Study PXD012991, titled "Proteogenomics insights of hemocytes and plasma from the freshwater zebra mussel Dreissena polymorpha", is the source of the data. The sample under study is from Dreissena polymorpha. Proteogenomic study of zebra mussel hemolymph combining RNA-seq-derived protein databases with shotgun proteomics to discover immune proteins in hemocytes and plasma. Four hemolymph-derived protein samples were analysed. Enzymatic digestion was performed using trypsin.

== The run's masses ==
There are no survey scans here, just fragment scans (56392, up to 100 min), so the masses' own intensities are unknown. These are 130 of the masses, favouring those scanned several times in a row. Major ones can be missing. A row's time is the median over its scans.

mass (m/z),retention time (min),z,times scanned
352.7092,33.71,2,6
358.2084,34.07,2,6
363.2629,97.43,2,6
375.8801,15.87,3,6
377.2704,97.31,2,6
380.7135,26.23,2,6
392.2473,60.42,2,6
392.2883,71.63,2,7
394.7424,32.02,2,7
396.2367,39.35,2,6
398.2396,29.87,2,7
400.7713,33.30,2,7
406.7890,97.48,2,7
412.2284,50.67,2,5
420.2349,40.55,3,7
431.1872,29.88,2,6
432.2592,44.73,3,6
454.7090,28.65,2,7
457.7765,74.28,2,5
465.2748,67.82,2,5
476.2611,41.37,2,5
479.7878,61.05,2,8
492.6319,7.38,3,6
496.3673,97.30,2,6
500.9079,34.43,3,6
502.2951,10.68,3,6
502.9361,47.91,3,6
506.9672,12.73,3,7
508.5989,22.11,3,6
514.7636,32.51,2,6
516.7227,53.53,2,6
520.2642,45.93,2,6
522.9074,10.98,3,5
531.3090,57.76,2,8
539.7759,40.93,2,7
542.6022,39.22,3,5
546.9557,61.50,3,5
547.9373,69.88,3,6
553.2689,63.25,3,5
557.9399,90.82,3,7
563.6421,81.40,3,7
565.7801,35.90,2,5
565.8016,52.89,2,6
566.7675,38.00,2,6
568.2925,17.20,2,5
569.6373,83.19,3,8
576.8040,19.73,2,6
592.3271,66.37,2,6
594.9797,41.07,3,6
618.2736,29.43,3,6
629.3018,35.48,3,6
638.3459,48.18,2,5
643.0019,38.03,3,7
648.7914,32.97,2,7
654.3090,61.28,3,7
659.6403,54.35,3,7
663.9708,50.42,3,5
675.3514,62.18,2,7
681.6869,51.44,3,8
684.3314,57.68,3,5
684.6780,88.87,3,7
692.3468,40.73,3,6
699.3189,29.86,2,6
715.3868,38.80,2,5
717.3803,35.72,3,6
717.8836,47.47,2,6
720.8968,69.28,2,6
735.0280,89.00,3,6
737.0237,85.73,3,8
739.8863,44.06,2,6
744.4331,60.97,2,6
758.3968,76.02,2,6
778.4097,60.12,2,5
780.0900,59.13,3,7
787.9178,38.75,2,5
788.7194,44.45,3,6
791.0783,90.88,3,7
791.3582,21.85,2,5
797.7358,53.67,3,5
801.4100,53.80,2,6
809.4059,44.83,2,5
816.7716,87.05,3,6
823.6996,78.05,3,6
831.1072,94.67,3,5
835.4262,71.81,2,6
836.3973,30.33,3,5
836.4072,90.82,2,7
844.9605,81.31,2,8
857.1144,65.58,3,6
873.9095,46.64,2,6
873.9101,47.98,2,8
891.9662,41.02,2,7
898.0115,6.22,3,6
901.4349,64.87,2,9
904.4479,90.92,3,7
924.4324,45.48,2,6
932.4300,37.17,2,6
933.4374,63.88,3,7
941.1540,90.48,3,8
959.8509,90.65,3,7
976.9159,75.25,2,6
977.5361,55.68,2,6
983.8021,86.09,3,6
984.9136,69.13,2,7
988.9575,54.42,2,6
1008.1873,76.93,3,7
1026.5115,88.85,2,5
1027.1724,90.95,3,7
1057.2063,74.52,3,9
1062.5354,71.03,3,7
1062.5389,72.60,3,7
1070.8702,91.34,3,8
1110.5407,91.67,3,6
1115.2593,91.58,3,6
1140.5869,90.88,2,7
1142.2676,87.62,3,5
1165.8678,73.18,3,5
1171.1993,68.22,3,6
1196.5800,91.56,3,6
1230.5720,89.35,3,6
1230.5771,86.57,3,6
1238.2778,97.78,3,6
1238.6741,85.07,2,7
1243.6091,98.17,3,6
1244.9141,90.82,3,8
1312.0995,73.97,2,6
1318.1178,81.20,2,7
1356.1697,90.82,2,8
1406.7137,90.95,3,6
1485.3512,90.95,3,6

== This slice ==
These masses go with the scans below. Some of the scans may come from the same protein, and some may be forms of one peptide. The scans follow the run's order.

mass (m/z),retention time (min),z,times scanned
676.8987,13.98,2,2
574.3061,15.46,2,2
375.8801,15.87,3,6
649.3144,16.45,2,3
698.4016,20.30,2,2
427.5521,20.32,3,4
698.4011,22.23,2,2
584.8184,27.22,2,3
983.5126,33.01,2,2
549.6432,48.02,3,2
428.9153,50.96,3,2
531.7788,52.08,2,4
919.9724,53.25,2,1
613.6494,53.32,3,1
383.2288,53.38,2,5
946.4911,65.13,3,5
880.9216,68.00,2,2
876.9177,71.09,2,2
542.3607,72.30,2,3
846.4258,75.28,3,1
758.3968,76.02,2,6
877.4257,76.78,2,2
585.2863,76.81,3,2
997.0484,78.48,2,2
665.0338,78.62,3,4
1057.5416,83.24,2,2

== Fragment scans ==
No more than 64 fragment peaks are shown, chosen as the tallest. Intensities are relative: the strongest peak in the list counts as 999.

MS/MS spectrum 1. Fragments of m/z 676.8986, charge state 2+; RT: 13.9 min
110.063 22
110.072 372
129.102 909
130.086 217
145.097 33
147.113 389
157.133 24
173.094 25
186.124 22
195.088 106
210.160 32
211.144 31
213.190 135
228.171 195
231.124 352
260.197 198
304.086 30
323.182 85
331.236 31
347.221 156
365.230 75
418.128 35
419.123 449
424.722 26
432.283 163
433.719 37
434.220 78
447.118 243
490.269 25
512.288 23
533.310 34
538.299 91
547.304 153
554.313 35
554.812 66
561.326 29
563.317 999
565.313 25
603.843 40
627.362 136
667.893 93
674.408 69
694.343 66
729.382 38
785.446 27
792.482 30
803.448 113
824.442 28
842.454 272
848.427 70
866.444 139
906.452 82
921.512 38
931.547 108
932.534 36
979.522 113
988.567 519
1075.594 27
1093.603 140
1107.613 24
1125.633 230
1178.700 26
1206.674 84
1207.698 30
Ranking:
#1 VKHGKEIETAIK - confident, 99%
Source protein: Annexin (DPMN_098065, A0A9D4R6A9)
Peak labels: 110.072 = immonium H, 129.102 = y1-H2O, 130.086 = y1-NH3, 145.097 = internal TA-CO, 147.113 = y1, 173.094 = internal TA, 186.124 = internal GK, 195.088 = internal HG, 210.160 = b2-H2O, 211.144 = b2-NH3, 228.171 = b2, 260.197 = y2, 323.182 = internal KHG, 331.236 = y3, 347.221 = b3-H2O, 365.230 = b3, 432.283 = y4, 538.299 = b10-H2O^2+, 547.304 = b10^2+, 554.313 = y10-H2O^2+, 554.812 = y10-NH3^2+, 561.326 = y5, 563.317 = y10^2+, 603.843 = b11^2+, 627.362 = y11^2+, 667.893 = parent-H2O^2+, 674.408 = y6, 785.446 = y7-H2O, 792.482 = b7, 803.448 = y7, 921.512 = b8, 931.547 = y8, 988.567 = y9, 1075.594 = b10-H2O, 1093.603 = b10, 1107.613 = y10-H2O, 1125.633 = y10, 1206.674 = b11

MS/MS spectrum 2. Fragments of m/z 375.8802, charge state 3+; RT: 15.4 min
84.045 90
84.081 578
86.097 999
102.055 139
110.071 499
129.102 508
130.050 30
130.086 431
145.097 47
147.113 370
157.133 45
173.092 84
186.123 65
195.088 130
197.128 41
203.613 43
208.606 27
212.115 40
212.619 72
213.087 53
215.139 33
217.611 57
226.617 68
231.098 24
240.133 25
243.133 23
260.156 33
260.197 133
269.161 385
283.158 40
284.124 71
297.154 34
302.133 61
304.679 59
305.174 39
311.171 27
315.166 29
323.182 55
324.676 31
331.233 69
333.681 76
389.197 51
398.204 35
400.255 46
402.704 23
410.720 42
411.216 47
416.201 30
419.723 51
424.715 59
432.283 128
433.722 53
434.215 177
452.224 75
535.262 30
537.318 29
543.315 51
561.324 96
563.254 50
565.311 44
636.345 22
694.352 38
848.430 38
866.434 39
Compared with scan 1, this peptide measures about 227.16 Da lighter. Shared peaks include that scan's y1, y2, y3, y4 and y5. Moved by the same mass, divided by the ion's charge: that scan's b7 to 565.311 (b5 here), b8 to 694.352 (b6 here), b10 to 866.434 (b8 here), b10^2+ to 433.722 (b8^2+ here).
Ranking:
#1 HGKEIETAIK - confident, 99%
Source protein: Annexin (DPMN_098065, A0A9D4R6A9)
Peak labels: 84.045 = immonium E-H2O, 84.081 = immonium K-NH3, 86.097 = immonium L/I, 102.055 = immonium E, 110.071 = immonium H, 129.102 = y1-H2O, 130.086 = y1-NH3, 145.097 = internal TA-CO, 147.113 = y1, 173.092 = internal TA, 186.123 = internal GK, 195.088 = b2, 213.087 = internal ET-H2O, 215.139 = internal EI-CO, 217.611 = b4-H2O^2+, 226.617 = b4^2+, 231.098 = internal ET, 243.133 = internal EI, 260.197 = y2, 283.158 = b5^2+, 284.124 = internal ETA-H2O, 297.154 = internal GKE-H2O, 302.133 = internal ETA, 305.174 = b3-H2O, 315.166 = internal GKE, 323.182 = b3, 331.233 = y3, 389.197 = b7-H2O^2+, 398.204 = b7^2+, 424.715 = b8-H2O^2+, 432.283 = y4, 433.722 = b8^2+, 434.215 = b4-H2O, 452.224 = b4, 537.318 = a5, 543.315 = y5-H2O, 561.324 = y5, 565.311 = b5, 694.352 = b6, 848.430 = b8-H2O, 866.434 = b8

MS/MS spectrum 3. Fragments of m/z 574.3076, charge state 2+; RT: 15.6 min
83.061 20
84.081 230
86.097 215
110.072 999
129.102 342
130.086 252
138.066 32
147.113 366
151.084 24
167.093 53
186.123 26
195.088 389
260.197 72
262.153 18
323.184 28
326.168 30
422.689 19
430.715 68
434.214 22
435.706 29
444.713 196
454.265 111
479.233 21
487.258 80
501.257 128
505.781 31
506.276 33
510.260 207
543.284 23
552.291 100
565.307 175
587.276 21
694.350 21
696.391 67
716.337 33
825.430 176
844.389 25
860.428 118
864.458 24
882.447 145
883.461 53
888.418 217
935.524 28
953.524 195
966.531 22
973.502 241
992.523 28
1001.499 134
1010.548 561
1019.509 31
Against scan 2, the neutral mass is about 21.98 Da heavier. Recurring here: that scan's b2, b3, b5, y1 and y2. Moved by the same mass, divided by the ion's charge: scan 2's b6 to 716.337, b8 to 888.418, b8^2+ to 444.713.
Ranking:
#1 HGKEIETAIK, carrying a sodium ion in place of a proton (+21.982 Da) at an undetermined site - probable, 90%
Source protein: Annexin (DPMN_098065, A0A9D4R6A9)
Peak labels: 84.081 = immonium K-NH3, 86.097 = immonium L/I, 110.072 = immonium H, 129.102 = y1-H2O, 130.086 = y1-NH3, 147.113 = y1, 167.093 = a2, 186.123 = internal GK, 195.088 = b2, 260.197 = y2, 323.184 = b3, 434.214 = b4-H2O, 435.706 = b8-H2O^2+, 444.713 = b8^2+, 501.257 = b9^2+, 505.781 = y9^2+, 565.307 = b5, 696.391 = y6, 716.337 = b6, 825.430 = y7, 860.428 = a8, 888.418 = b8, 935.524 = y8-H2O, 953.524 = y8, 973.502 = a9, 1001.499 = b9, 1010.548 = y9

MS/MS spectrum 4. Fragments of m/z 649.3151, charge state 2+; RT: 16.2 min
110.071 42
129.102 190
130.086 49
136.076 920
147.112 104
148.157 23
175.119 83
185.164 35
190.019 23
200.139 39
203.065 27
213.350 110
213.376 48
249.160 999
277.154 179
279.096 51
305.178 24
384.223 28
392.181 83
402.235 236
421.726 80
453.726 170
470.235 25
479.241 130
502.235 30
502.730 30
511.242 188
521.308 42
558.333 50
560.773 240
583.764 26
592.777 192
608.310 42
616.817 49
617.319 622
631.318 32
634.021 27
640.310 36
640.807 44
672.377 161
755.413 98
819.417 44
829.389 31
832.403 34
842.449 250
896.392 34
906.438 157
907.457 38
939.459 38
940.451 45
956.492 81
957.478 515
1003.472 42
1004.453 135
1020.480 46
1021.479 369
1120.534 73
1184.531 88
Ranking:
#1 LYN(deam)SM(ox)NRPGTK - confident, 99%
Source protein: Annexin (DPMN_098065, A0A9D4R6A9)
Peak labels: 129.102 = y1-H2O, 130.086 = y1-NH3, 136.076 = immonium Y, 147.112 = y1, 203.065 = internal N(deam)S, 249.160 = a2, 277.154 = b2, 279.096 = internal YN(deam), 305.178 = y3, 384.223 = y4-H2O, 392.181 = b3, 402.235 = y4, 421.726 = y8-CH4SO^2+, 453.726 = y8^2+, 479.241 = y9-CH4SO^2+, 502.235 = y9-H2O^2+, 502.730 = y9-NH3^2+, 511.242 = y9^2+, 558.333 = y5, 560.773 = y10-CH4SO^2+, 583.764 = y10-H2O^2+, 592.777 = y10^2+, 640.310 = parent-H2O^2+, 640.807 = parent-NH3^2+, 672.377 = y6, 755.413 = y7-CH4SO, 819.417 = y7, 842.449 = y8-CH4SO, 896.392 = b7, 906.438 = y8, 957.478 = y9-CH4SO, 1003.472 = y9-H2O, 1004.453 = y9-NH3, 1021.479 = y9, 1120.534 = y10-CH4SO, 1184.531 = y10

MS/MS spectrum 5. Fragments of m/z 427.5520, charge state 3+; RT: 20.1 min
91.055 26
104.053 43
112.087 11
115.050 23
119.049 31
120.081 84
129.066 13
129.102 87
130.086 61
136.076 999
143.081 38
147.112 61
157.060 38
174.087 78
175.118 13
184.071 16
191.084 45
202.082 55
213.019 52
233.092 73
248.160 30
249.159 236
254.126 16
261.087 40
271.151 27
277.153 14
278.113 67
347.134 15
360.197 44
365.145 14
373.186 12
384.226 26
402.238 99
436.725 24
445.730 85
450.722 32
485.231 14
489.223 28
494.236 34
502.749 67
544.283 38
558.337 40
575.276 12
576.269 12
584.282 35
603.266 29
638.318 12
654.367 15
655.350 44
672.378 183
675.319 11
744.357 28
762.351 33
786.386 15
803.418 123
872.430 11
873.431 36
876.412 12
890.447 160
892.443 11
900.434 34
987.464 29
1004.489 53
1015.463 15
Against scan 4, the neutral mass is about 16.98 Da lighter. The peaks in common include scan 4's b2, y1, y4, y5 and y6. Shifted by that mass, divided by the ion's charge: scan 4's y9 to 1004.489, y9^2+ to 502.749, y10^2+ to 584.282.
Ranking:
#1 LYNSMNRPGTK - confident, 99%
Source protein: Annexin (DPMN_098065, A0A9D4R6A9)
Peak labels: 104.053 = immonium M, 112.087 = immonium R-NH3, 129.102 = y1-H2O, 130.086 = y1-NH3, 136.076 = immonium Y, 147.112 = y1, 174.087 = internal NS-CO, 184.071 = internal NS-H2O, 202.082 = internal NS, 248.160 = y2, 249.159 = a2, 271.151 = internal NR, 277.153 = b2, 278.113 = internal YN, 347.134 = internal YNS-H2O, 365.145 = internal YNS, 373.186 = b3-H2O, 384.226 = y4-H2O, 402.238 = y4, 436.725 = y8-H2O^2+, 445.730 = y8^2+, 489.223 = internal SMNR, 494.236 = y9-NH3^2+, 502.749 = y9^2+, 558.337 = y5, 575.276 = y10-H2O^2+, 584.282 = y10^2+, 654.367 = y6-H2O, 655.350 = y6-NH3, 672.378 = y6, 786.386 = y7-NH3, 803.418 = y7, 872.430 = y8-H2O, 873.431 = y8-NH3, 890.447 = y8, 987.464 = y9-NH3, 1004.489 = y9, 1015.463 = b9-H2O

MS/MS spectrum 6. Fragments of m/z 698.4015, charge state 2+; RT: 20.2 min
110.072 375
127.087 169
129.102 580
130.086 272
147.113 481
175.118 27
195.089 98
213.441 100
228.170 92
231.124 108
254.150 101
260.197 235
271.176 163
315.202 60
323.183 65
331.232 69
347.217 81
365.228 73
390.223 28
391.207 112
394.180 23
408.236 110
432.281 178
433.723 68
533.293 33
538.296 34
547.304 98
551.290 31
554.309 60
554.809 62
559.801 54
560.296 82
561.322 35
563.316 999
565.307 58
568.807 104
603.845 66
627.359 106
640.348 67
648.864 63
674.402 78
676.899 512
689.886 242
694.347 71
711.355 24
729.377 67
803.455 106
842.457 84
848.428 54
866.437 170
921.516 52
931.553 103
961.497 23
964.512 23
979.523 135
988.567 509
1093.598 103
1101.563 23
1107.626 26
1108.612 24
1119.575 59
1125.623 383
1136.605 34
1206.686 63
Relative to scan 1, the neutral mass is about 43.01 Da heavier. Shared peaks include scan 1's y4, y5, y6, y7, y8, y9, y10 and y10^2+. Moved by the same mass, divided by the ion's charge: scan 1's b2 to 271.176, b3 to 408.236, b8 to 964.512, b10 to 1136.605, b10^2+ to 568.807.
Ranking:
#1 VK(carb)HGKEIETAIK - probable, 85%
Source protein: Annexin (DPMN_098065, A0A9D4R6A9)
Peak labels: 110.072 = immonium H, 129.102 = y1-H2O, 130.086 = y1-NH3, 147.113 = y1, 195.089 = internal HG, 254.150 = b2-NH3, 260.197 = y2, 271.176 = b2, 323.183 = internal HGK, 331.232 = y3, 390.223 = b3-H2O, 391.207 = b3-NH3, 408.236 = b3, 432.281 = y4, 533.293 = b9^2+, 554.309 = y10-H2O^2+, 554.809 = y10-NH3^2+, 559.801 = b10-H2O^2+, 560.296 = b10-NH3^2+, 561.322 = y5, 563.316 = y10^2+, 568.807 = b10^2+, 640.348 = y11-NH3^2+, 648.864 = y11^2+, 674.402 = y6, 689.886 = parent-NH3^2+, 803.455 = y7, 931.553 = y8, 964.512 = b8, 988.567 = y9, 1107.626 = y10-H2O, 1108.612 = y10-NH3, 1119.575 = b10-NH3, 1125.623 = y10, 1136.605 = b10

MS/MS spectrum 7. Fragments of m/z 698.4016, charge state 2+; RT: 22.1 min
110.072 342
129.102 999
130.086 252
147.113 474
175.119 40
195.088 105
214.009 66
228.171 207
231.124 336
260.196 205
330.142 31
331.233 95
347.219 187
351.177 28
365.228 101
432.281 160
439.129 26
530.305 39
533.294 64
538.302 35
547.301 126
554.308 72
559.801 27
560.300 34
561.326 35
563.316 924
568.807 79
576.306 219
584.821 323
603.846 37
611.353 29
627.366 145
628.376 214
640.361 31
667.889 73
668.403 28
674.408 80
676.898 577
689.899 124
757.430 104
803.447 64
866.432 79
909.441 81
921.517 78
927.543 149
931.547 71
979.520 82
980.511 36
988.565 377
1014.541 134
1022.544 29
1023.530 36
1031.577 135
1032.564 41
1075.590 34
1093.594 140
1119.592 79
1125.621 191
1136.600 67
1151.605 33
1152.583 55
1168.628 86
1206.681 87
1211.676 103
Ranking:
#1 VKHGK(carb)EIETAIK - possible, 45%
Source protein: Annexin (DPMN_098065, A0A9D4R6A9), if the peptide is right
Peak labels: 110.072 = immonium H, 129.102 = y1-H2O, 130.086 = y1-NH3, 147.113 = y1, 228.171 = b2, 260.196 = y2, 331.233 = y3, 347.219 = b3-H2O, 365.228 = b3, 432.281 = y4, 533.294 = b9^2+, 559.801 = b10-H2O^2+, 560.300 = b10-NH3^2+, 561.326 = y5, 568.807 = b10^2+, 576.306 = y10-NH3^2+, 584.821 = y10^2+, 640.361 = y11-NH3^2+, 674.408 = y6, 689.899 = parent-NH3^2+, 803.447 = y7, 1014.541 = y9-NH3, 1031.577 = y9, 1119.592 = b10-NH3, 1136.600 = b10, 1151.605 = y10-NH3, 1168.628 = y10

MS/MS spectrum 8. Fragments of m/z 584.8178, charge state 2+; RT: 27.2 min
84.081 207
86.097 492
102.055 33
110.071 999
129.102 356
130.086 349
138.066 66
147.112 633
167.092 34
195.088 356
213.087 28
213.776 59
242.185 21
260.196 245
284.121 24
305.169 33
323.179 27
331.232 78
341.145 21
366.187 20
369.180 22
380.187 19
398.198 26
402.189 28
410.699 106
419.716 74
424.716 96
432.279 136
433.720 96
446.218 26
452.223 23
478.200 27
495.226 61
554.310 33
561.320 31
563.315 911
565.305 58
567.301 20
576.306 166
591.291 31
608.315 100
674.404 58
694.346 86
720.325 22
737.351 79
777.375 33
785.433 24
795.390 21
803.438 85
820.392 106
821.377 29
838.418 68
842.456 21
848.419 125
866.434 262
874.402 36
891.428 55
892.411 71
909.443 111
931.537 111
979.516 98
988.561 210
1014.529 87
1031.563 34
Relative to scan 2, the neutral mass is about 43.00 Da heavier. The peaks in common include scan 2's b2, y1, y2, y3, y4 and y5. Shifted by that mass: scan 2's b3 to 366.187, b4 to 495.226, b5 to 608.315, b6 to 737.351, b8 to 909.443.
Ranking:
#1 HGK(carb)EIETAIK - probable, 85%
Source protein: Annexin (DPMN_098065, A0A9D4R6A9)
Peak labels: 84.081 = immonium K-NH3, 86.097 = immonium L/I, 102.055 = immonium E, 110.071 = immonium H, 129.102 = y1-H2O, 130.086 = y1-NH3, 147.112 = y1, 167.092 = a2, 195.088 = b2, 242.185 = y2-H2O, 260.196 = y2, 331.232 = y3, 366.187 = b3, 369.180 = b6^2+, 410.699 = b7-H2O^2+, 432.279 = y4, 446.218 = b8-H2O^2+, 478.200 = b4-NH3, 495.226 = b4, 561.320 = y5, 576.306 = parent-NH3^2+, 591.291 = b5-NH3, 608.315 = b5, 674.404 = y6, 720.325 = b6-NH3, 737.351 = b6, 785.433 = y7-H2O, 803.438 = y7, 820.392 = b7-H2O, 821.377 = b7-NH3, 891.428 = b8-H2O, 892.411 = b8-NH3, 909.443 = b8, 1014.529 = y9-NH3, 1031.563 = y9

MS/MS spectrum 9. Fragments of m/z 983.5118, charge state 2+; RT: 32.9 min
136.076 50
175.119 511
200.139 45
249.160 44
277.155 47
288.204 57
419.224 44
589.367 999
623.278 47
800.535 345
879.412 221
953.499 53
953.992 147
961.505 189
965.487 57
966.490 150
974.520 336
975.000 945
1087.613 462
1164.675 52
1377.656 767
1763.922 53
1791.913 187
Ranking:
#1 LYNSMNRPGTKDSTLIR - probable, 90%
Source protein: Annexin (DPMN_098065, A0A9D4R6A9)
Peak labels: 136.076 = immonium Y, 175.119 = y1, 249.160 = a2, 277.155 = b2, 288.204 = y2, 589.367 = y5, 879.412 = b7, 975.000 = parent-NH3^2+, 1087.613 = y10, 1377.656 = b12, 1763.922 = a16, 1791.913 = b16

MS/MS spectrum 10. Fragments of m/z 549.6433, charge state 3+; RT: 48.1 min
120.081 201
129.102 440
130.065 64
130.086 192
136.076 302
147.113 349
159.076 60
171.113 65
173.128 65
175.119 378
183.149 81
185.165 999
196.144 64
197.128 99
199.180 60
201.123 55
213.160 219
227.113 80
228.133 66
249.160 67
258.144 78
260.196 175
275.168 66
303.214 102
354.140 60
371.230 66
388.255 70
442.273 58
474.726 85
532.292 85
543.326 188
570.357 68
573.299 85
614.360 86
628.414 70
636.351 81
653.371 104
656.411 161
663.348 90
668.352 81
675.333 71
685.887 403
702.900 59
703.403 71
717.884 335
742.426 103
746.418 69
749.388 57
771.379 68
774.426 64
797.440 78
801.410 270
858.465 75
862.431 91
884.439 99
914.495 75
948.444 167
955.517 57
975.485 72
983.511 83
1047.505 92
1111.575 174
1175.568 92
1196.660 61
Ranking:
#1 VIVTRSEIDM(ox)VQIK - confident, 99%
Source protein: Annexin (DPMN_098065, A0A9D4R6A9)
Peak labels: 129.102 = y1-H2O, 130.086 = y1-NH3, 147.113 = y1, 185.165 = a2, 213.160 = b2, 260.196 = y2, 371.230 = y3-NH3, 388.255 = y3, 570.357 = y5-CH4SO, 628.414 = a6, 636.351 = y11-CH4SO^2+, 656.411 = b6, 668.352 = y11^2+, 685.887 = y12-CH4SO^2+, 717.884 = y12^2+, 742.426 = y13-CH4SO^2+, 749.388 = y6, 774.426 = y13^2+

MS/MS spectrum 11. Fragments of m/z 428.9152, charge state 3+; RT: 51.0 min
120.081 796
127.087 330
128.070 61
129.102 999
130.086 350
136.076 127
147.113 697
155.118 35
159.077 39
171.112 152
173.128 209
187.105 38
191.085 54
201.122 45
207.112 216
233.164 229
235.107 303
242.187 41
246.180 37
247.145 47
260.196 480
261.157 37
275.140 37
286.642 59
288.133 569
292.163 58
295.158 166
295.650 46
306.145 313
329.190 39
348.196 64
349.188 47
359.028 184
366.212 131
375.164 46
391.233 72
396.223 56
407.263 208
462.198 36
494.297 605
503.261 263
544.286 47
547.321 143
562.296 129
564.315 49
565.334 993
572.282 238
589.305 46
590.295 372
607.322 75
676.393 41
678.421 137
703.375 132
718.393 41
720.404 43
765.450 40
Ranking:
#1 KYGK(carb)SLASFIK - probable, 90%
Source protein: Annexin (DPMN_098065, A0A9D4R6A9)
Peak labels: 120.081 = immonium F, 129.102 = y1-H2O, 130.086 = y1-NH3, 136.076 = immonium Y, 147.113 = y1, 159.077 = internal AS, 173.128 = internal SL-CO, 201.122 = internal SL, 207.112 = internal SF-CO, 235.107 = internal SF, 242.187 = y2-H2O, 260.196 = y2, 275.140 = b2-NH3, 288.133 = internal ASF-H2O, 292.163 = b2, 295.158 = b5-H2O^2+, 295.650 = b5-NH3^2+, 306.145 = internal ASF, 349.188 = b3, 396.223 = b7^2+, 407.263 = y3, 494.297 = y4, 503.261 = b4-NH3, 547.321 = y5-H2O, 565.334 = y5, 589.305 = b5-H2O, 590.295 = b5-NH3, 607.322 = b5, 678.421 = y6, 703.375 = b6-NH3, 720.404 = b6, 765.450 = y7

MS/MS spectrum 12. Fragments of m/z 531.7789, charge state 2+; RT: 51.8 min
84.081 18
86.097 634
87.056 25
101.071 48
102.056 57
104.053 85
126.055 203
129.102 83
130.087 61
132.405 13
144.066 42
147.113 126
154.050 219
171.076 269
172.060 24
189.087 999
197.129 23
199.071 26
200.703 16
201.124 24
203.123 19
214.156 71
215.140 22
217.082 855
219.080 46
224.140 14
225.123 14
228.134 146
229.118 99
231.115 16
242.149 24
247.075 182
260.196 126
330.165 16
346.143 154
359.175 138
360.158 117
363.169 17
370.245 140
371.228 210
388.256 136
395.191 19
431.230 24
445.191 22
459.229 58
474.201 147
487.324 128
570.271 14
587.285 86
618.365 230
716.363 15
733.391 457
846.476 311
Relative to scan 10, the neutral mass is about 584.36 Da lighter. Shared peaks include scan 10's y1, y2 and y3.
Ranking:
#1 SEIDMVQIK - confident, 99%
Source protein: Annexin (DPMN_098065, A0A9D4R6A9)
Peak labels: 84.081 = immonium K-NH3, 86.097 = immonium L/I, 101.071 = immonium Q, 102.056 = immonium E, 104.053 = immonium M, 129.102 = y1-H2O, 130.087 = y1-NH3, 147.113 = y1, 189.087 = a2, 199.071 = b2-H2O, 201.124 = internal ID-CO, 203.123 = internal MV-CO, 214.156 = internal QI-CO, 217.082 = b2, 219.080 = internal DM-CO, 228.134 = internal VQ, 229.118 = internal ID, 231.115 = internal MV, 242.149 = internal QI, 247.075 = internal DM, 260.196 = y2, 330.165 = b3, 346.143 = internal DMV, 359.175 = internal MVQ, 360.158 = internal IDM, 370.245 = y3-H2O, 371.228 = y3-NH3, 388.256 = y3, 445.191 = b4, 459.229 = internal IDMV, 474.201 = internal DMVQ, 487.324 = y4, 618.365 = y5, 716.363 = y6-NH3, 733.391 = y6, 846.476 = y7

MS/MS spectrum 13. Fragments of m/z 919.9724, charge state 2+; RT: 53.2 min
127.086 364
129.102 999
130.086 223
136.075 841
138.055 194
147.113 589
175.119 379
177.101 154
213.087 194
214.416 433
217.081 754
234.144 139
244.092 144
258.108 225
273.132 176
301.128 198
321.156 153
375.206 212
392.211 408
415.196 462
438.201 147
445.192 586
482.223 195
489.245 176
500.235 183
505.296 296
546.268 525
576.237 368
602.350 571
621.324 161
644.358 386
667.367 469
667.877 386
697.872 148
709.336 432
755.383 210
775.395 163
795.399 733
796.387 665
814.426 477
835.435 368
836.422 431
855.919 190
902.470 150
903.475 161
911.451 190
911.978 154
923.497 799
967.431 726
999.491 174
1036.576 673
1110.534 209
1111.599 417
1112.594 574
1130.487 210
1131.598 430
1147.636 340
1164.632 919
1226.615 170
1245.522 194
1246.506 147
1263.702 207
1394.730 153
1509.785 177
Relative to scan 12, the neutral mass is about 776.39 Da heavier. Shared peaks include scan 12's b2, b4 and y1. Moved by the same mass: that scan's y2 to 1036.576 (y8 here), y3 to 1164.632 (y9 here), y4 to 1263.702 (y10 here), y5 to 1394.730 (y11 here), y6 to 1509.785 (y12 here).
Ranking:
#1 SEIDMVQIKSEFERK - confident, 99%
Source protein: Annexin (DPMN_098065, A0A9D4R6A9)
Peak labels: 129.102 = y1-H2O, 130.086 = y1-NH3, 147.113 = y1, 217.081 = b2, 445.192 = b4, 576.237 = b5, 697.872 = y11^2+, 755.383 = y12^2+, 795.399 = y6, 911.451 = parent-NH3^2+, 923.497 = y7, 1036.576 = y8, 1164.632 = y9, 1263.702 = y10, 1394.730 = y11, 1509.785 = y12

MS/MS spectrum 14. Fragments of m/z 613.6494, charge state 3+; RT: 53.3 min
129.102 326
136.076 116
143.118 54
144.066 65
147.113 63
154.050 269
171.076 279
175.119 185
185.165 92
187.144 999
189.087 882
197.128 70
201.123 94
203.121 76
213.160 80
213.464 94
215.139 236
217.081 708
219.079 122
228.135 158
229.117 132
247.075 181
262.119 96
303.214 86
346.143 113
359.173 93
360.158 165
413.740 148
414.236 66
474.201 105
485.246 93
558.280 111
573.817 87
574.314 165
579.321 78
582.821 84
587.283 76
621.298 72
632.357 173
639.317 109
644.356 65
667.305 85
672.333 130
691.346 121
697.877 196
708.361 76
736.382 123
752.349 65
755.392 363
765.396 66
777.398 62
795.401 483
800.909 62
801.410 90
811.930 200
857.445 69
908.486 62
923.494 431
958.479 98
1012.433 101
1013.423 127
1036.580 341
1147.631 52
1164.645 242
The same neutral mass as scan 13, in a different charge state and at about the same time. The peaks in common include scan 13's b2, y1, y6, y7, y8, y9, y11^2+ and y12^2+.
Ranking:
#1 SEIDMVQIKSEFERK - confident, 99%
Source protein: Annexin (DPMN_098065, A0A9D4R6A9)
Peak labels: 129.102 = y1-H2O, 147.113 = y1, 189.087 = a2, 201.123 = internal ID-CO, 217.081 = b2, 219.079 = internal DM-CO, 228.135 = internal VQ, 229.117 = internal ID, 247.075 = internal DM, 303.214 = y2, 346.143 = internal DMV, 359.173 = internal MVQ, 360.158 = internal IDM, 474.201 = internal DMVQ, 573.817 = y9-H2O^2+, 574.314 = y9-NH3^2+, 579.321 = y4, 582.821 = y9^2+, 632.357 = y10^2+, 691.346 = y5-NH3, 697.877 = y11^2+, 708.361 = y5, 755.392 = y12^2+, 777.398 = y6-H2O, 795.401 = y6, 811.930 = y13^2+, 923.494 = y7, 1036.580 = y8, 1164.645 = y9

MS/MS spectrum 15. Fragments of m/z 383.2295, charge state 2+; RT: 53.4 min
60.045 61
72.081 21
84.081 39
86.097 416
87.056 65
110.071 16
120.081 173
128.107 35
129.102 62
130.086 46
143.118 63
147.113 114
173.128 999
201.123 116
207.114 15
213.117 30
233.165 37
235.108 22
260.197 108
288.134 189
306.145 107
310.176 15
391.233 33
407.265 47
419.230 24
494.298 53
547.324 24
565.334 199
Relative to scan 11, the neutral mass is about 519.28 Da lighter. Shared peaks include scan 11's y1, y2, y3, y4 and y5. Moved by the same mass: that scan's b6 to 201.123 (b2 here).
Ranking:
#1 SLASFIK - confident, 99%
Source protein: Annexin (DPMN_098065, A0A9D4R6A9)
Peak labels: 60.045 = a1, 84.081 = immonium K-NH3, 86.097 = immonium L/I, 120.081 = immonium F, 129.102 = y1-H2O, 130.086 = y1-NH3, 147.113 = y1, 173.128 = a2, 201.123 = b2, 207.114 = internal SF-CO, 235.108 = internal SF, 260.197 = y2, 288.134 = internal ASF-H2O, 306.145 = internal ASF, 407.265 = y3, 419.230 = internal LASF, 494.298 = y4, 547.324 = y5-H2O, 565.334 = y5

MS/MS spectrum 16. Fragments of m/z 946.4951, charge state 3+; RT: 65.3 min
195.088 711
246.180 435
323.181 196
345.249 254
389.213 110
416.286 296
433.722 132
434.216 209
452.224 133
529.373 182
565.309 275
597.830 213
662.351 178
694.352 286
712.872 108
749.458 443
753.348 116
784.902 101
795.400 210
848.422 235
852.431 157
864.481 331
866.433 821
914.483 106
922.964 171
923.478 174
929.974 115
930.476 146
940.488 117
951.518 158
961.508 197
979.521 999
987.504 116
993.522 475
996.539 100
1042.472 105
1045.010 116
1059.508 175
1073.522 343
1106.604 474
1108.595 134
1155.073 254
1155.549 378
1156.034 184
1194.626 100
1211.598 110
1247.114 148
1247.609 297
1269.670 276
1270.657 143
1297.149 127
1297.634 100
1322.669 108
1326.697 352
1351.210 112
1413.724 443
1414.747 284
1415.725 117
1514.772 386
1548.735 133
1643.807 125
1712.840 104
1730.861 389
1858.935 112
Relative to scan 2, this peptide measures about 1711.84 Da heavier. The peaks in common include scan 2's b2, b3, b4, b5, b6, b8 and b8^2+. Shifted by that mass: that scan's y1 to 1858.935 (y17 here).
Ranking:
#1 HGKEIETAIKSETSGYLEDGYLAVVK - confident, 99%
Source protein: Annexin (DPMN_098065, A0A9D4R6A9)
Peak labels: 195.088 = b2, 246.180 = y2, 323.181 = b3, 345.249 = y3, 416.286 = y4, 433.722 = b8^2+, 434.216 = b4-H2O, 452.224 = b4, 529.373 = y5, 565.309 = b5, 597.830 = b11^2+, 662.351 = b12^2+, 694.352 = b6, 712.872 = b13^2+, 749.458 = y7, 784.902 = b15^2+, 795.400 = b7, 848.422 = b8-H2O, 864.481 = y8, 866.433 = b8, 922.964 = b17^2+, 929.974 = y17^2+, 930.476 = y17^2+ M+1, 940.488 = parent-H2O^3+, 961.508 = b9-H2O, 979.521 = b9, 987.504 = b18^2+, 993.522 = y9, 1045.010 = b19^2+, 1073.522 = b20^2+, 1106.604 = y10, 1194.626 = b11, 1211.598 = b22^2+, 1247.114 = b23^2+, 1247.609 = b23^2+ M+1, 1269.670 = y11, 1326.697 = y12, 1413.724 = y13, 1514.772 = y14, 1643.807 = y15, 1712.840 = y16-H2O, 1730.861 = y16, 1858.935 = y17

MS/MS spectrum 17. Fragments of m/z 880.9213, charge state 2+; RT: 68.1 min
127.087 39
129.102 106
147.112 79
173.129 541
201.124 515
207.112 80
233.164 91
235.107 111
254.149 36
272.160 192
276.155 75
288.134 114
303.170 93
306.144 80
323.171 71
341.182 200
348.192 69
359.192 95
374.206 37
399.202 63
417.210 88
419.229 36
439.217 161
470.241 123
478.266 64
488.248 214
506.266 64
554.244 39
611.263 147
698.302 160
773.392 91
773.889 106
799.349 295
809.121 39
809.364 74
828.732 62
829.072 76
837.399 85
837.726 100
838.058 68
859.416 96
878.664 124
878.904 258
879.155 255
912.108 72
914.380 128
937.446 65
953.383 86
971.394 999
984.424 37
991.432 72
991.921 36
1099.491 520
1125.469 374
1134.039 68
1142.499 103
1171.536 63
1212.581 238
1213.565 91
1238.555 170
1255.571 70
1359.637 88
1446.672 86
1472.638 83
Relative to scan 15, this peptide measures about 995.38 Da heavier. The peaks in common include that scan's b2 and y1. Moved by the same mass: that scan's y2 to 1255.571 (y11 here).
Ranking:
#1 SLASFIK(carb)GDTSGDYEK - probable, 90%
Source protein: Annexin (DPMN_098065, A0A9D4R6A9)
Peak labels: 129.102 = y1-H2O, 147.112 = y1, 173.129 = a2, 201.124 = b2, 207.112 = internal SF-CO, 235.107 = internal SF, 254.149 = b3-H2O, 272.160 = b3, 276.155 = y2, 288.134 = internal ASF-H2O, 306.144 = internal ASF, 341.182 = b4-H2O, 348.192 = internal SFI, 359.192 = b4, 419.229 = internal LASF, 439.217 = y3, 478.266 = a5, 488.248 = b5-H2O, 506.266 = b5, 554.244 = y4, 611.263 = y5, 698.302 = y6, 799.349 = y7, 837.399 = y15^2+, 914.380 = y8, 953.383 = y9-H2O, 971.394 = y9, 1125.469 = y10-NH3, 1142.499 = y10, 1238.555 = y11-NH3, 1255.571 = y11, 1472.638 = y13-NH3

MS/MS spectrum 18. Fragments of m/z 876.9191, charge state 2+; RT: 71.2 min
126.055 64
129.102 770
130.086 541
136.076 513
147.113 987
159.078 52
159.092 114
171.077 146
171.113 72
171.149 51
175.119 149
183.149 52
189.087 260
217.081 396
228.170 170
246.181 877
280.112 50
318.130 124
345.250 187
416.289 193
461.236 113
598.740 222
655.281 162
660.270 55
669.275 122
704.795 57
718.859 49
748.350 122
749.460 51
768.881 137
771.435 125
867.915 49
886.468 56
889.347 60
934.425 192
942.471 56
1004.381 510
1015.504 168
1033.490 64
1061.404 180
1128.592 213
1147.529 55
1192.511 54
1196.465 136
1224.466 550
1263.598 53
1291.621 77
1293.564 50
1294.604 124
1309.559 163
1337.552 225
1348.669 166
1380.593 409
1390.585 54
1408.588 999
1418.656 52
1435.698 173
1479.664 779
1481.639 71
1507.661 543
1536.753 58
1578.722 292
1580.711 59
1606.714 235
Relative to scan 16, the neutral mass is about 1084.64 Da lighter. The peaks in common include scan 16's y2, y3, y4 and y7.
Ranking:
#1 SETSGYLEDGYLAVVK, carrying a sodium ion in place of a proton (+21.982 Da) at an undetermined site - probable, 90%
Source protein: Annexin (DPMN_098065, A0A9D4R6A9)
Peak labels: 129.102 = y1-H2O, 130.086 = y1-NH3, 136.076 = immonium Y, 147.113 = y1, 171.113 = internal AV, 189.087 = a2, 217.081 = b2, 228.170 = y2-H2O, 246.181 = y2, 318.130 = b3, 345.250 = y3, 416.289 = y4, 749.460 = y7, 768.881 = y14^2+, 867.915 = parent-H2O^2+, 886.468 = y8, 1004.381 = b9, 1015.504 = y9, 1061.404 = b10, 1128.592 = y10, 1196.465 = a11, 1224.466 = b11, 1309.559 = a12, 1337.552 = b12, 1348.669 = y12, 1380.593 = a13, 1390.585 = b13-H2O, 1408.588 = b13, 1435.698 = y13, 1479.664 = a14, 1507.661 = b14, 1536.753 = y14, 1578.722 = a15, 1606.714 = b15

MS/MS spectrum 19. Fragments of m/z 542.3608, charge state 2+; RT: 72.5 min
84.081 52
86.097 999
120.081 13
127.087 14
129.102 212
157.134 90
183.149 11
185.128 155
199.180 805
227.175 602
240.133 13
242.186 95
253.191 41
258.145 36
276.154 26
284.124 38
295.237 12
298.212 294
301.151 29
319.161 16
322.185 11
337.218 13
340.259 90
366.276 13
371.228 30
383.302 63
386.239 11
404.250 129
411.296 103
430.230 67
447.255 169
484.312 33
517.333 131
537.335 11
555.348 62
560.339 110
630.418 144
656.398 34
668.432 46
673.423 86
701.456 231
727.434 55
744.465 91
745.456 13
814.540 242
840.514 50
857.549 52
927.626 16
Ranking:
#1 LLLALIK(carb)EK - probable, 85%
Source protein: Annexin (DPMN_098065, A0A9D4R6A9)
Peak labels: 84.081 = immonium K-NH3, 86.097 = immonium L/I, 129.102 = y1-H2O, 157.134 = internal LA-CO, 185.128 = internal LA, 199.180 = a2, 227.175 = b2, 258.145 = y2-H2O, 276.154 = y2, 298.212 = internal LLA, 301.151 = internal K(carb)E, 337.218 = y5^2+, 340.259 = b3, 383.302 = a4, 411.296 = b4, 430.230 = y3-NH3, 447.255 = y3, 560.339 = y4, 656.398 = y5-NH3, 673.423 = y5, 727.434 = y6-NH3, 744.465 = y6, 840.514 = y7-NH3, 857.549 = y7

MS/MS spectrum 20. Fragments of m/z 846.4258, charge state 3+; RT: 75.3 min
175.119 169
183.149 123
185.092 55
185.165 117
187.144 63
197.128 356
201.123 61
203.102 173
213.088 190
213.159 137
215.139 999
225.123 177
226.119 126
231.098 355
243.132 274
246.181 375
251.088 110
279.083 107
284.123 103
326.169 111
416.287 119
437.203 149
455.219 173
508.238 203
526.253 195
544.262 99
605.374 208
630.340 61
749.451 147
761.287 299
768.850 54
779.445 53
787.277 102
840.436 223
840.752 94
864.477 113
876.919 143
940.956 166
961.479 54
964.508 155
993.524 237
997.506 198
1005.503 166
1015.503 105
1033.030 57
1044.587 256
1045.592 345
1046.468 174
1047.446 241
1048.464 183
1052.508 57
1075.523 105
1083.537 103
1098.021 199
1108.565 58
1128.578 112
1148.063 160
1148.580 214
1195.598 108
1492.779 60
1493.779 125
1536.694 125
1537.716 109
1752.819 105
Relative to scan 18, the neutral mass is about 784.43 Da heavier. Shared peaks include that scan's y2, y4, y7, y9 and y10.
Ranking:
#1 EIETAIKSETSGYLEDGYLAVVK, carrying a sodium ion in place of a proton (+21.982 Da) at an undetermined site - probable, 90%
Source protein: Annexin (DPMN_098065, A0A9D4R6A9)
Peak labels: 203.102 = internal ET-CO, 213.088 = internal ET-H2O, 215.139 = a2, 225.123 = b2-H2O, 231.098 = internal ET, 243.132 = b2, 246.181 = y2, 416.287 = y4, 455.219 = b4-H2O, 526.253 = b5-H2O, 544.262 = b5, 749.451 = y7, 840.436 = parent-H2O^3+, 840.752 = parent-NH3^3+, 864.477 = y8, 876.919 = y16^2+, 940.956 = y17^2+, 997.506 = y18^2+, 1015.503 = y9, 1033.030 = y19^2+, 1052.508 = b19-H2O^2+, 1083.537 = y20^2+, 1128.578 = y10, 1148.063 = y21^2+, 1195.598 = y22-H2O^2+, 1752.819 = y16

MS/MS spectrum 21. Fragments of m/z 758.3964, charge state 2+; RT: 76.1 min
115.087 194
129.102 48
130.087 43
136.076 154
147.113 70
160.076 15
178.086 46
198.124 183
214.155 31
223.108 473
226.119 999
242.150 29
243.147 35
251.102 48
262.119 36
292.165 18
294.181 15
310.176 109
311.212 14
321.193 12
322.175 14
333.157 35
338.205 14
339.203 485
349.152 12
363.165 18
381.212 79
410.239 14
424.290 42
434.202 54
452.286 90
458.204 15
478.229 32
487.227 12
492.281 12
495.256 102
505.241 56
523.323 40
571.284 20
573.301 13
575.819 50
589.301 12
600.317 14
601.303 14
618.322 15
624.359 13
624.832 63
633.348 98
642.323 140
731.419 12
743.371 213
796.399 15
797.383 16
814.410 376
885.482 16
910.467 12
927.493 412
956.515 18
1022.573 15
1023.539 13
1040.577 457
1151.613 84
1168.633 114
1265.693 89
Ranking:
#1 SYPQLLATFNAYK - confident, 99%
Source protein: Annexin (DPMN_098065, A0A9D4R6A9)
Peak labels: 129.102 = y1-H2O, 130.087 = y1-NH3, 136.076 = immonium Y, 147.113 = y1, 198.124 = internal PQ-CO, 214.155 = internal QL-CO, 223.108 = a2, 226.119 = internal PQ, 242.150 = internal QL, 251.102 = b2, 262.119 = internal FN, 292.165 = y2-H2O, 310.176 = y2, 333.157 = internal FNA, 339.203 = internal PQL, 349.152 = internal NAY, 363.165 = internal TFN, 381.212 = y3, 434.202 = internal ATFN, 452.286 = internal PQLL, 458.204 = b4-H2O, 478.229 = y4-NH3, 495.256 = y4, 523.323 = internal PQLLA, 571.284 = b5-H2O, 575.819 = y10-H2O^2+, 589.301 = b5, 624.832 = y11-NH3^2+, 633.348 = y11^2+, 642.323 = y5, 743.371 = y6, 796.399 = y7-H2O, 797.383 = y7-NH3, 814.410 = y7, 910.467 = y8-NH3, 927.493 = y8, 1022.573 = y9-H2O, 1040.577 = y9, 1151.613 = y10-NH3, 1168.633 = y10, 1265.693 = y11

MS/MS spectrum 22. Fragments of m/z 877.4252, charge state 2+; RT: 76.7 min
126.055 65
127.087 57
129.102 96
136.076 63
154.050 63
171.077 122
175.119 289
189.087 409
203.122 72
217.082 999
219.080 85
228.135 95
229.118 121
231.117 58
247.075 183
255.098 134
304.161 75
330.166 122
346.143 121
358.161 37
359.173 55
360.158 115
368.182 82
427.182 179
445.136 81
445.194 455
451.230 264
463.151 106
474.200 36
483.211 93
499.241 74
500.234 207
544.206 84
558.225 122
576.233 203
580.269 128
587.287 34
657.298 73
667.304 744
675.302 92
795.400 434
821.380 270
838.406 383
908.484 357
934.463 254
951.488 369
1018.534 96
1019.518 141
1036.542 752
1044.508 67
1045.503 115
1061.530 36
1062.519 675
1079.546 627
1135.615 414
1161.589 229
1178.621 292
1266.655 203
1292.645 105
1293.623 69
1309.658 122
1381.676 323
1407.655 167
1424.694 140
Against scan 14, this peptide measures about 85.09 Da lighter. Recurring here: that scan's b2. Moved by the same mass: scan 14's y7 to 838.406 (y6 here), y8 to 951.488 (y7 here), y9 to 1079.546 (y8 here).
Ranking:
#1 SEIDMVQIK(carb)SEFER - probable, 90%
Source protein: Annexin (DPMN_098065, A0A9D4R6A9)
Peak labels: 175.119 = y1, 189.087 = a2, 203.122 = internal MV-CO, 217.082 = b2, 219.080 = internal DM-CO, 228.135 = internal VQ, 229.118 = internal ID, 231.117 = internal MV, 247.075 = internal DM, 304.161 = y2, 330.166 = b3, 346.143 = internal DMV, 358.161 = internal EID, 359.173 = internal MVQ, 360.158 = internal IDM, 427.182 = b4-H2O, 445.194 = b4, 451.230 = y3, 474.200 = internal DMVQ, 558.225 = b5-H2O, 576.233 = b5, 580.269 = y4, 657.298 = b6-H2O, 667.304 = y5, 675.302 = b6, 821.380 = y6-NH3, 838.406 = y6, 934.463 = y7-NH3, 951.488 = y7, 1061.530 = y8-H2O, 1062.519 = y8-NH3, 1079.546 = y8, 1161.589 = y9-NH3, 1178.621 = y9, 1309.658 = y10, 1407.655 = y11-NH3, 1424.694 = y11

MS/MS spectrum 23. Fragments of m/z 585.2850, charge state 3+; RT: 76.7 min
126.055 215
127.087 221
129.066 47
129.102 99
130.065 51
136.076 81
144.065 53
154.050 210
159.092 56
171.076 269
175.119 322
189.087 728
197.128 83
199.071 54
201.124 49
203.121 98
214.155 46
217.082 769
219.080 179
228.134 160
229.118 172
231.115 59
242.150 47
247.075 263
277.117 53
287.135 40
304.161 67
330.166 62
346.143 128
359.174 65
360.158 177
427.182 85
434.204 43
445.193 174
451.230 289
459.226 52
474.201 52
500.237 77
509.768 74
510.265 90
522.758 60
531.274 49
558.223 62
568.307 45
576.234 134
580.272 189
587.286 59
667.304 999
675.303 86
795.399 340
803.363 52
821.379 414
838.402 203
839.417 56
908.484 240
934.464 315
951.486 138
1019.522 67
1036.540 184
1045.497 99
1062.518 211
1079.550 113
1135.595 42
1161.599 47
The same neutral mass as scan 22, in a different charge state and at about the same time. Shared peaks include that scan's y1, y2, y3, y4, y5, y6, y7 and y8.
Ranking:
#1 SEIDMVQIK(carb)SEFER - probable, 90%
Source protein: Annexin (DPMN_098065, A0A9D4R6A9)
Peak labels: 175.119 = y1, 189.087 = a2, 199.071 = b2-H2O, 201.124 = internal ID-CO, 203.121 = internal MV-CO, 214.155 = internal QI-CO, 217.082 = b2, 219.080 = internal DM-CO, 228.134 = internal VQ, 229.118 = internal ID, 231.115 = internal MV, 242.150 = internal QI, 247.075 = internal DM, 277.117 = internal EF, 287.135 = y2-NH3, 304.161 = y2, 330.166 = b3, 346.143 = internal DMV, 359.174 = internal MVQ, 360.158 = internal IDM, 427.182 = b4-H2O, 434.204 = y3-NH3, 445.193 = b4, 451.230 = y3, 459.226 = internal IDMV, 474.201 = internal DMVQ, 531.274 = y8-H2O^2+, 558.223 = b5-H2O, 576.234 = b5, 580.272 = y4, 667.304 = y5, 675.303 = b6, 803.363 = b7, 821.379 = y6-NH3, 838.402 = y6, 934.464 = y7-NH3, 951.486 = y7, 1062.518 = y8-NH3, 1079.550 = y8, 1161.599 = y9-NH3

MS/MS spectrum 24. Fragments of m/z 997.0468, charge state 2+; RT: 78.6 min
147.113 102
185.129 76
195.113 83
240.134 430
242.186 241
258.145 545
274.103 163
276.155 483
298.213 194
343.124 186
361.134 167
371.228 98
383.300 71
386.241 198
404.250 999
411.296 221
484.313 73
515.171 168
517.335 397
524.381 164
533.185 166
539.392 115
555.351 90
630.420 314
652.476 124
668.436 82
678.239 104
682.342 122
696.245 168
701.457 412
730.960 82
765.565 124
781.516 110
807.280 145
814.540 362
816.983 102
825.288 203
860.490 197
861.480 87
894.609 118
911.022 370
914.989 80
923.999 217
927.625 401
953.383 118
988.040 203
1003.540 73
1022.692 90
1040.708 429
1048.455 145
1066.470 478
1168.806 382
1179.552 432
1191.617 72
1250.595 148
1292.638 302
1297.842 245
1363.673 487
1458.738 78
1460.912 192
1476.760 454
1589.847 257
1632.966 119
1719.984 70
Ranking:
#1 GDTSGDYEKLLLALIKEK - confident, 99%
Source protein: Annexin (DPMN_098065, A0A9D4R6A9)
Peak labels: 147.113 = y1, 185.129 = internal LA, 242.186 = internal KL, 258.145 = y2-H2O, 274.103 = b3, 276.155 = y2, 298.213 = internal LLA, 343.124 = b4-H2O, 361.134 = b4, 371.228 = internal EKL, 386.241 = y3-H2O, 404.250 = y3, 411.296 = internal LLLA, 484.313 = internal EKLL, 515.171 = b6-H2O, 517.335 = y4, 533.185 = b6, 630.420 = y5, 678.239 = b7-H2O, 682.342 = b13^2+, 696.245 = b7, 701.457 = y6, 730.960 = y12^2+, 807.280 = b8-H2O, 814.540 = y7, 816.983 = y14^2+, 825.288 = b8, 911.022 = y16^2+, 914.989 = b17-H2O^2+, 923.999 = b17^2+, 927.625 = y8, 953.383 = b9, 988.040 = parent-H2O^2+, 1022.692 = y9-H2O, 1040.708 = y9, 1048.455 = b10-H2O, 1066.470 = b10, 1168.806 = y10, 1179.552 = b11, 1292.638 = b12, 1297.842 = y11, 1363.673 = b13, 1458.738 = b14-H2O, 1460.912 = y12, 1476.760 = b14, 1589.847 = b15, 1632.966 = y14, 1719.984 = y15

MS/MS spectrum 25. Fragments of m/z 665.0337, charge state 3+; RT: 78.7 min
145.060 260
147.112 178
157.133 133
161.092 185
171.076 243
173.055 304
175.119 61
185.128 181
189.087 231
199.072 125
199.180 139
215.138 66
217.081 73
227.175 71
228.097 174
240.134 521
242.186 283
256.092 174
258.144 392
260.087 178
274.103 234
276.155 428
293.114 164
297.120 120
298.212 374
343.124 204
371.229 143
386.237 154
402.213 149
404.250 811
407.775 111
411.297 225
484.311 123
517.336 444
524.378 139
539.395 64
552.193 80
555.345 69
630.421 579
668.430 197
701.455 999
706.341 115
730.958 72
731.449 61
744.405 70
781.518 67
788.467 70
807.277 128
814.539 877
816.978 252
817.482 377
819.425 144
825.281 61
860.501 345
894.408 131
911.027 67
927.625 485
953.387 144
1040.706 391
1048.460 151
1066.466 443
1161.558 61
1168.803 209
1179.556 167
Same neutral mass as scan 24, in a different charge state and at about the same time. The peaks in common include scan 24's y6, y7, y8, y9, y10, y12^2+, y14^2+ and y16^2+.
Ranking:
#1 GDTSGDYEKLLLALIKEK - confident, 99%
Source protein: Annexin (DPMN_098065, A0A9D4R6A9)
Peak labels: 145.060 = a2, 147.112 = y1, 157.133 = internal LA-CO, 161.092 = internal TS-CO, 171.076 = internal TS-H2O, 173.055 = b2, 185.128 = internal LA, 189.087 = internal TS, 199.072 = internal DT-H2O, 199.180 = internal LL-CO, 217.081 = internal DT, 227.175 = internal LL, 242.186 = internal KL, 256.092 = b3-H2O, 258.144 = y2-H2O, 260.087 = internal SGD, 274.103 = b3, 276.155 = y2, 293.114 = internal YE, 298.212 = internal LLA, 343.124 = b4-H2O, 371.229 = internal EKL, 386.237 = y3-H2O, 404.250 = y3, 407.775 = y7^2+, 411.297 = internal LLLA, 484.311 = internal EKLL, 517.336 = y4, 630.421 = y5, 701.455 = y6, 730.958 = y12^2+, 788.467 = y13^2+, 807.277 = b8-H2O, 814.539 = y7, 816.978 = y14^2+, 817.482 = y14^2+ M+1, 825.281 = b8, 860.501 = y15^2+, 911.027 = y16^2+, 927.625 = y8, 953.387 = b9, 1040.706 = y9, 1048.460 = b10-H2O, 1066.466 = b10, 1168.803 = y10, 1179.556 = b11

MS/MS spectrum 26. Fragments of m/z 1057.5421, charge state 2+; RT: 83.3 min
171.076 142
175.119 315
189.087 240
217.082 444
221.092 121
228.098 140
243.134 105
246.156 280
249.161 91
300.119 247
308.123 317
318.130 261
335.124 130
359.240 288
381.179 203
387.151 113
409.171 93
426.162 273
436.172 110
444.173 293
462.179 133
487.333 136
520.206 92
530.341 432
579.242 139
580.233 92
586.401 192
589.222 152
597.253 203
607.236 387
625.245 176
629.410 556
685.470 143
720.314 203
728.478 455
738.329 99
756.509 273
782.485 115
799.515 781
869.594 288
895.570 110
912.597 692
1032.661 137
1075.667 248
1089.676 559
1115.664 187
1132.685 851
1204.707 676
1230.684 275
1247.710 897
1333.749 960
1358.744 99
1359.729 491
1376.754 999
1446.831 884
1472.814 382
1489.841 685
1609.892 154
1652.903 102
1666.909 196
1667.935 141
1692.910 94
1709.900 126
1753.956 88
Against scan 18, this peptide measures about 361.25 Da heavier. The peaks in common include that scan's b2 and b3. Moved by the same mass: that scan's y8 to 1247.710 (y11 here), y9 to 1376.754 (y12 here), y10 to 1489.841 (y13 here).
Ranking:
#1 SETSGYLEDGYLAVVK(carb)LAR - probable, 90%
Source protein: Annexin (DPMN_098065, A0A9D4R6A9)
Peak labels: 175.119 = y1, 189.087 = a2, 217.082 = b2, 221.092 = internal GY, 243.134 = internal LE, 246.156 = y2, 300.119 = b3-H2O, 308.123 = internal SGY, 318.130 = b3, 359.240 = y3, 387.151 = b4-H2O, 409.171 = internal TSGY, 444.173 = b5-H2O, 462.179 = b5, 530.341 = y4, 597.253 = a6, 607.236 = b6-H2O, 625.245 = b6, 629.410 = y5, 720.314 = b7-H2O, 728.478 = y6, 738.329 = b7, 782.485 = y7-NH3, 799.515 = y7, 895.570 = y8-NH3, 912.597 = y8, 1075.667 = y9, 1115.664 = y10-NH3, 1132.685 = y10, 1230.684 = y11-NH3, 1247.710 = y11, 1358.744 = y12-H2O, 1359.729 = y12-NH3, 1376.754 = y12, 1472.814 = y13-NH3, 1489.841 = y13, 1652.903 = y14, 1692.910 = y15-NH3

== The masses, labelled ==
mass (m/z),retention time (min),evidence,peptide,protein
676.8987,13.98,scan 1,VKHGKEIETAIK,Annexin (A0A9D4R6A9)
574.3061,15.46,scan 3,"HGKEIETAIK plus a sodium ion in place of a proton (+21.982 Da), site not determined",Annexin (A0A9D4R6A9)
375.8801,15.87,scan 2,HGKEIETAIK,Annexin (A0A9D4R6A9)
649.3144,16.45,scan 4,LYN(deam)SM(ox)NRPGTK,Annexin (A0A9D4R6A9)
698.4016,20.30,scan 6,VK(carb)HGKEIETAIK,Annexin (A0A9D4R6A9)
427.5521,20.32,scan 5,LYNSMNRPGTK,Annexin (A0A9D4R6A9)
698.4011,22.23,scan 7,VKHGK(carb)EIETAIK (only a guess),"Annexin (A0A9D4R6A9), if the peptide is right"
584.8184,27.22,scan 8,HGK(carb)EIETAIK,Annexin (A0A9D4R6A9)
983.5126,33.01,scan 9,LYNSMNRPGTKDSTLIR,Annexin (A0A9D4R6A9)
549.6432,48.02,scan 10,VIVTRSEIDM(ox)VQIK,Annexin (A0A9D4R6A9)
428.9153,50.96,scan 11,KYGK(carb)SLASFIK,Annexin (A0A9D4R6A9)
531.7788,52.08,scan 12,SEIDMVQIK,Annexin (A0A9D4R6A9)
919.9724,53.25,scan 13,SEIDMVQIKSEFERK,Annexin (A0A9D4R6A9)
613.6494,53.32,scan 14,SEIDMVQIKSEFERK,Annexin (A0A9D4R6A9)
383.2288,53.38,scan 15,SLASFIK,Annexin (A0A9D4R6A9)
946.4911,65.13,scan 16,HGKEIETAIKSETSGYLEDGYLAVVK,Annexin (A0A9D4R6A9)
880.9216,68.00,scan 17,SLASFIK(carb)GDTSGDYEK,Annexin (A0A9D4R6A9)
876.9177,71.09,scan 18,SETSGYLEDGYLAVVK with a sodium ion in place of a proton (+21.982 Da) (unlocalised),Annexin (A0A9D4R6A9)
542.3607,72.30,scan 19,LLLALIK(carb)EK,Annexin (A0A9D4R6A9)
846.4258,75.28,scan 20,EIETAIKSETSGYLEDGYLAVVK with a sodium ion in place of a proton (+21.982 Da) (unlocalised),Annexin (A0A9D4R6A9)
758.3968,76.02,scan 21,SYPQLLATFNAYK,Annexin (A0A9D4R6A9)
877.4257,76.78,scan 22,SEIDMVQIK(carb)SEFER,Annexin (A0A9D4R6A9)
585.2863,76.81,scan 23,SEIDMVQIK(carb)SEFER,Annexin (A0A9D4R6A9)
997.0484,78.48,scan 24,GDTSGDYEKLLLALIKEK,Annexin (A0A9D4R6A9)
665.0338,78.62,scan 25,GDTSGDYEKLLLALIKEK,Annexin (A0A9D4R6A9)
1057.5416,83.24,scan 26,SETSGYLEDGYLAVVK(carb)LAR,Annexin (A0A9D4R6A9)

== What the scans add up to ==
- Scans 1, 2, 3, 4, 5, 6, 8, 9, 10, 11, 12, 13, 14, 15, 16, 17, 18, 19, 20, 21, 22, 23, 24, 25 and 26: 18 peptides of Annexin (DPMN_098065, A0A9D4R6A9). These scans cover residues 211-254 and 264-328 of its 328 residues. Scan 7 may belong here too.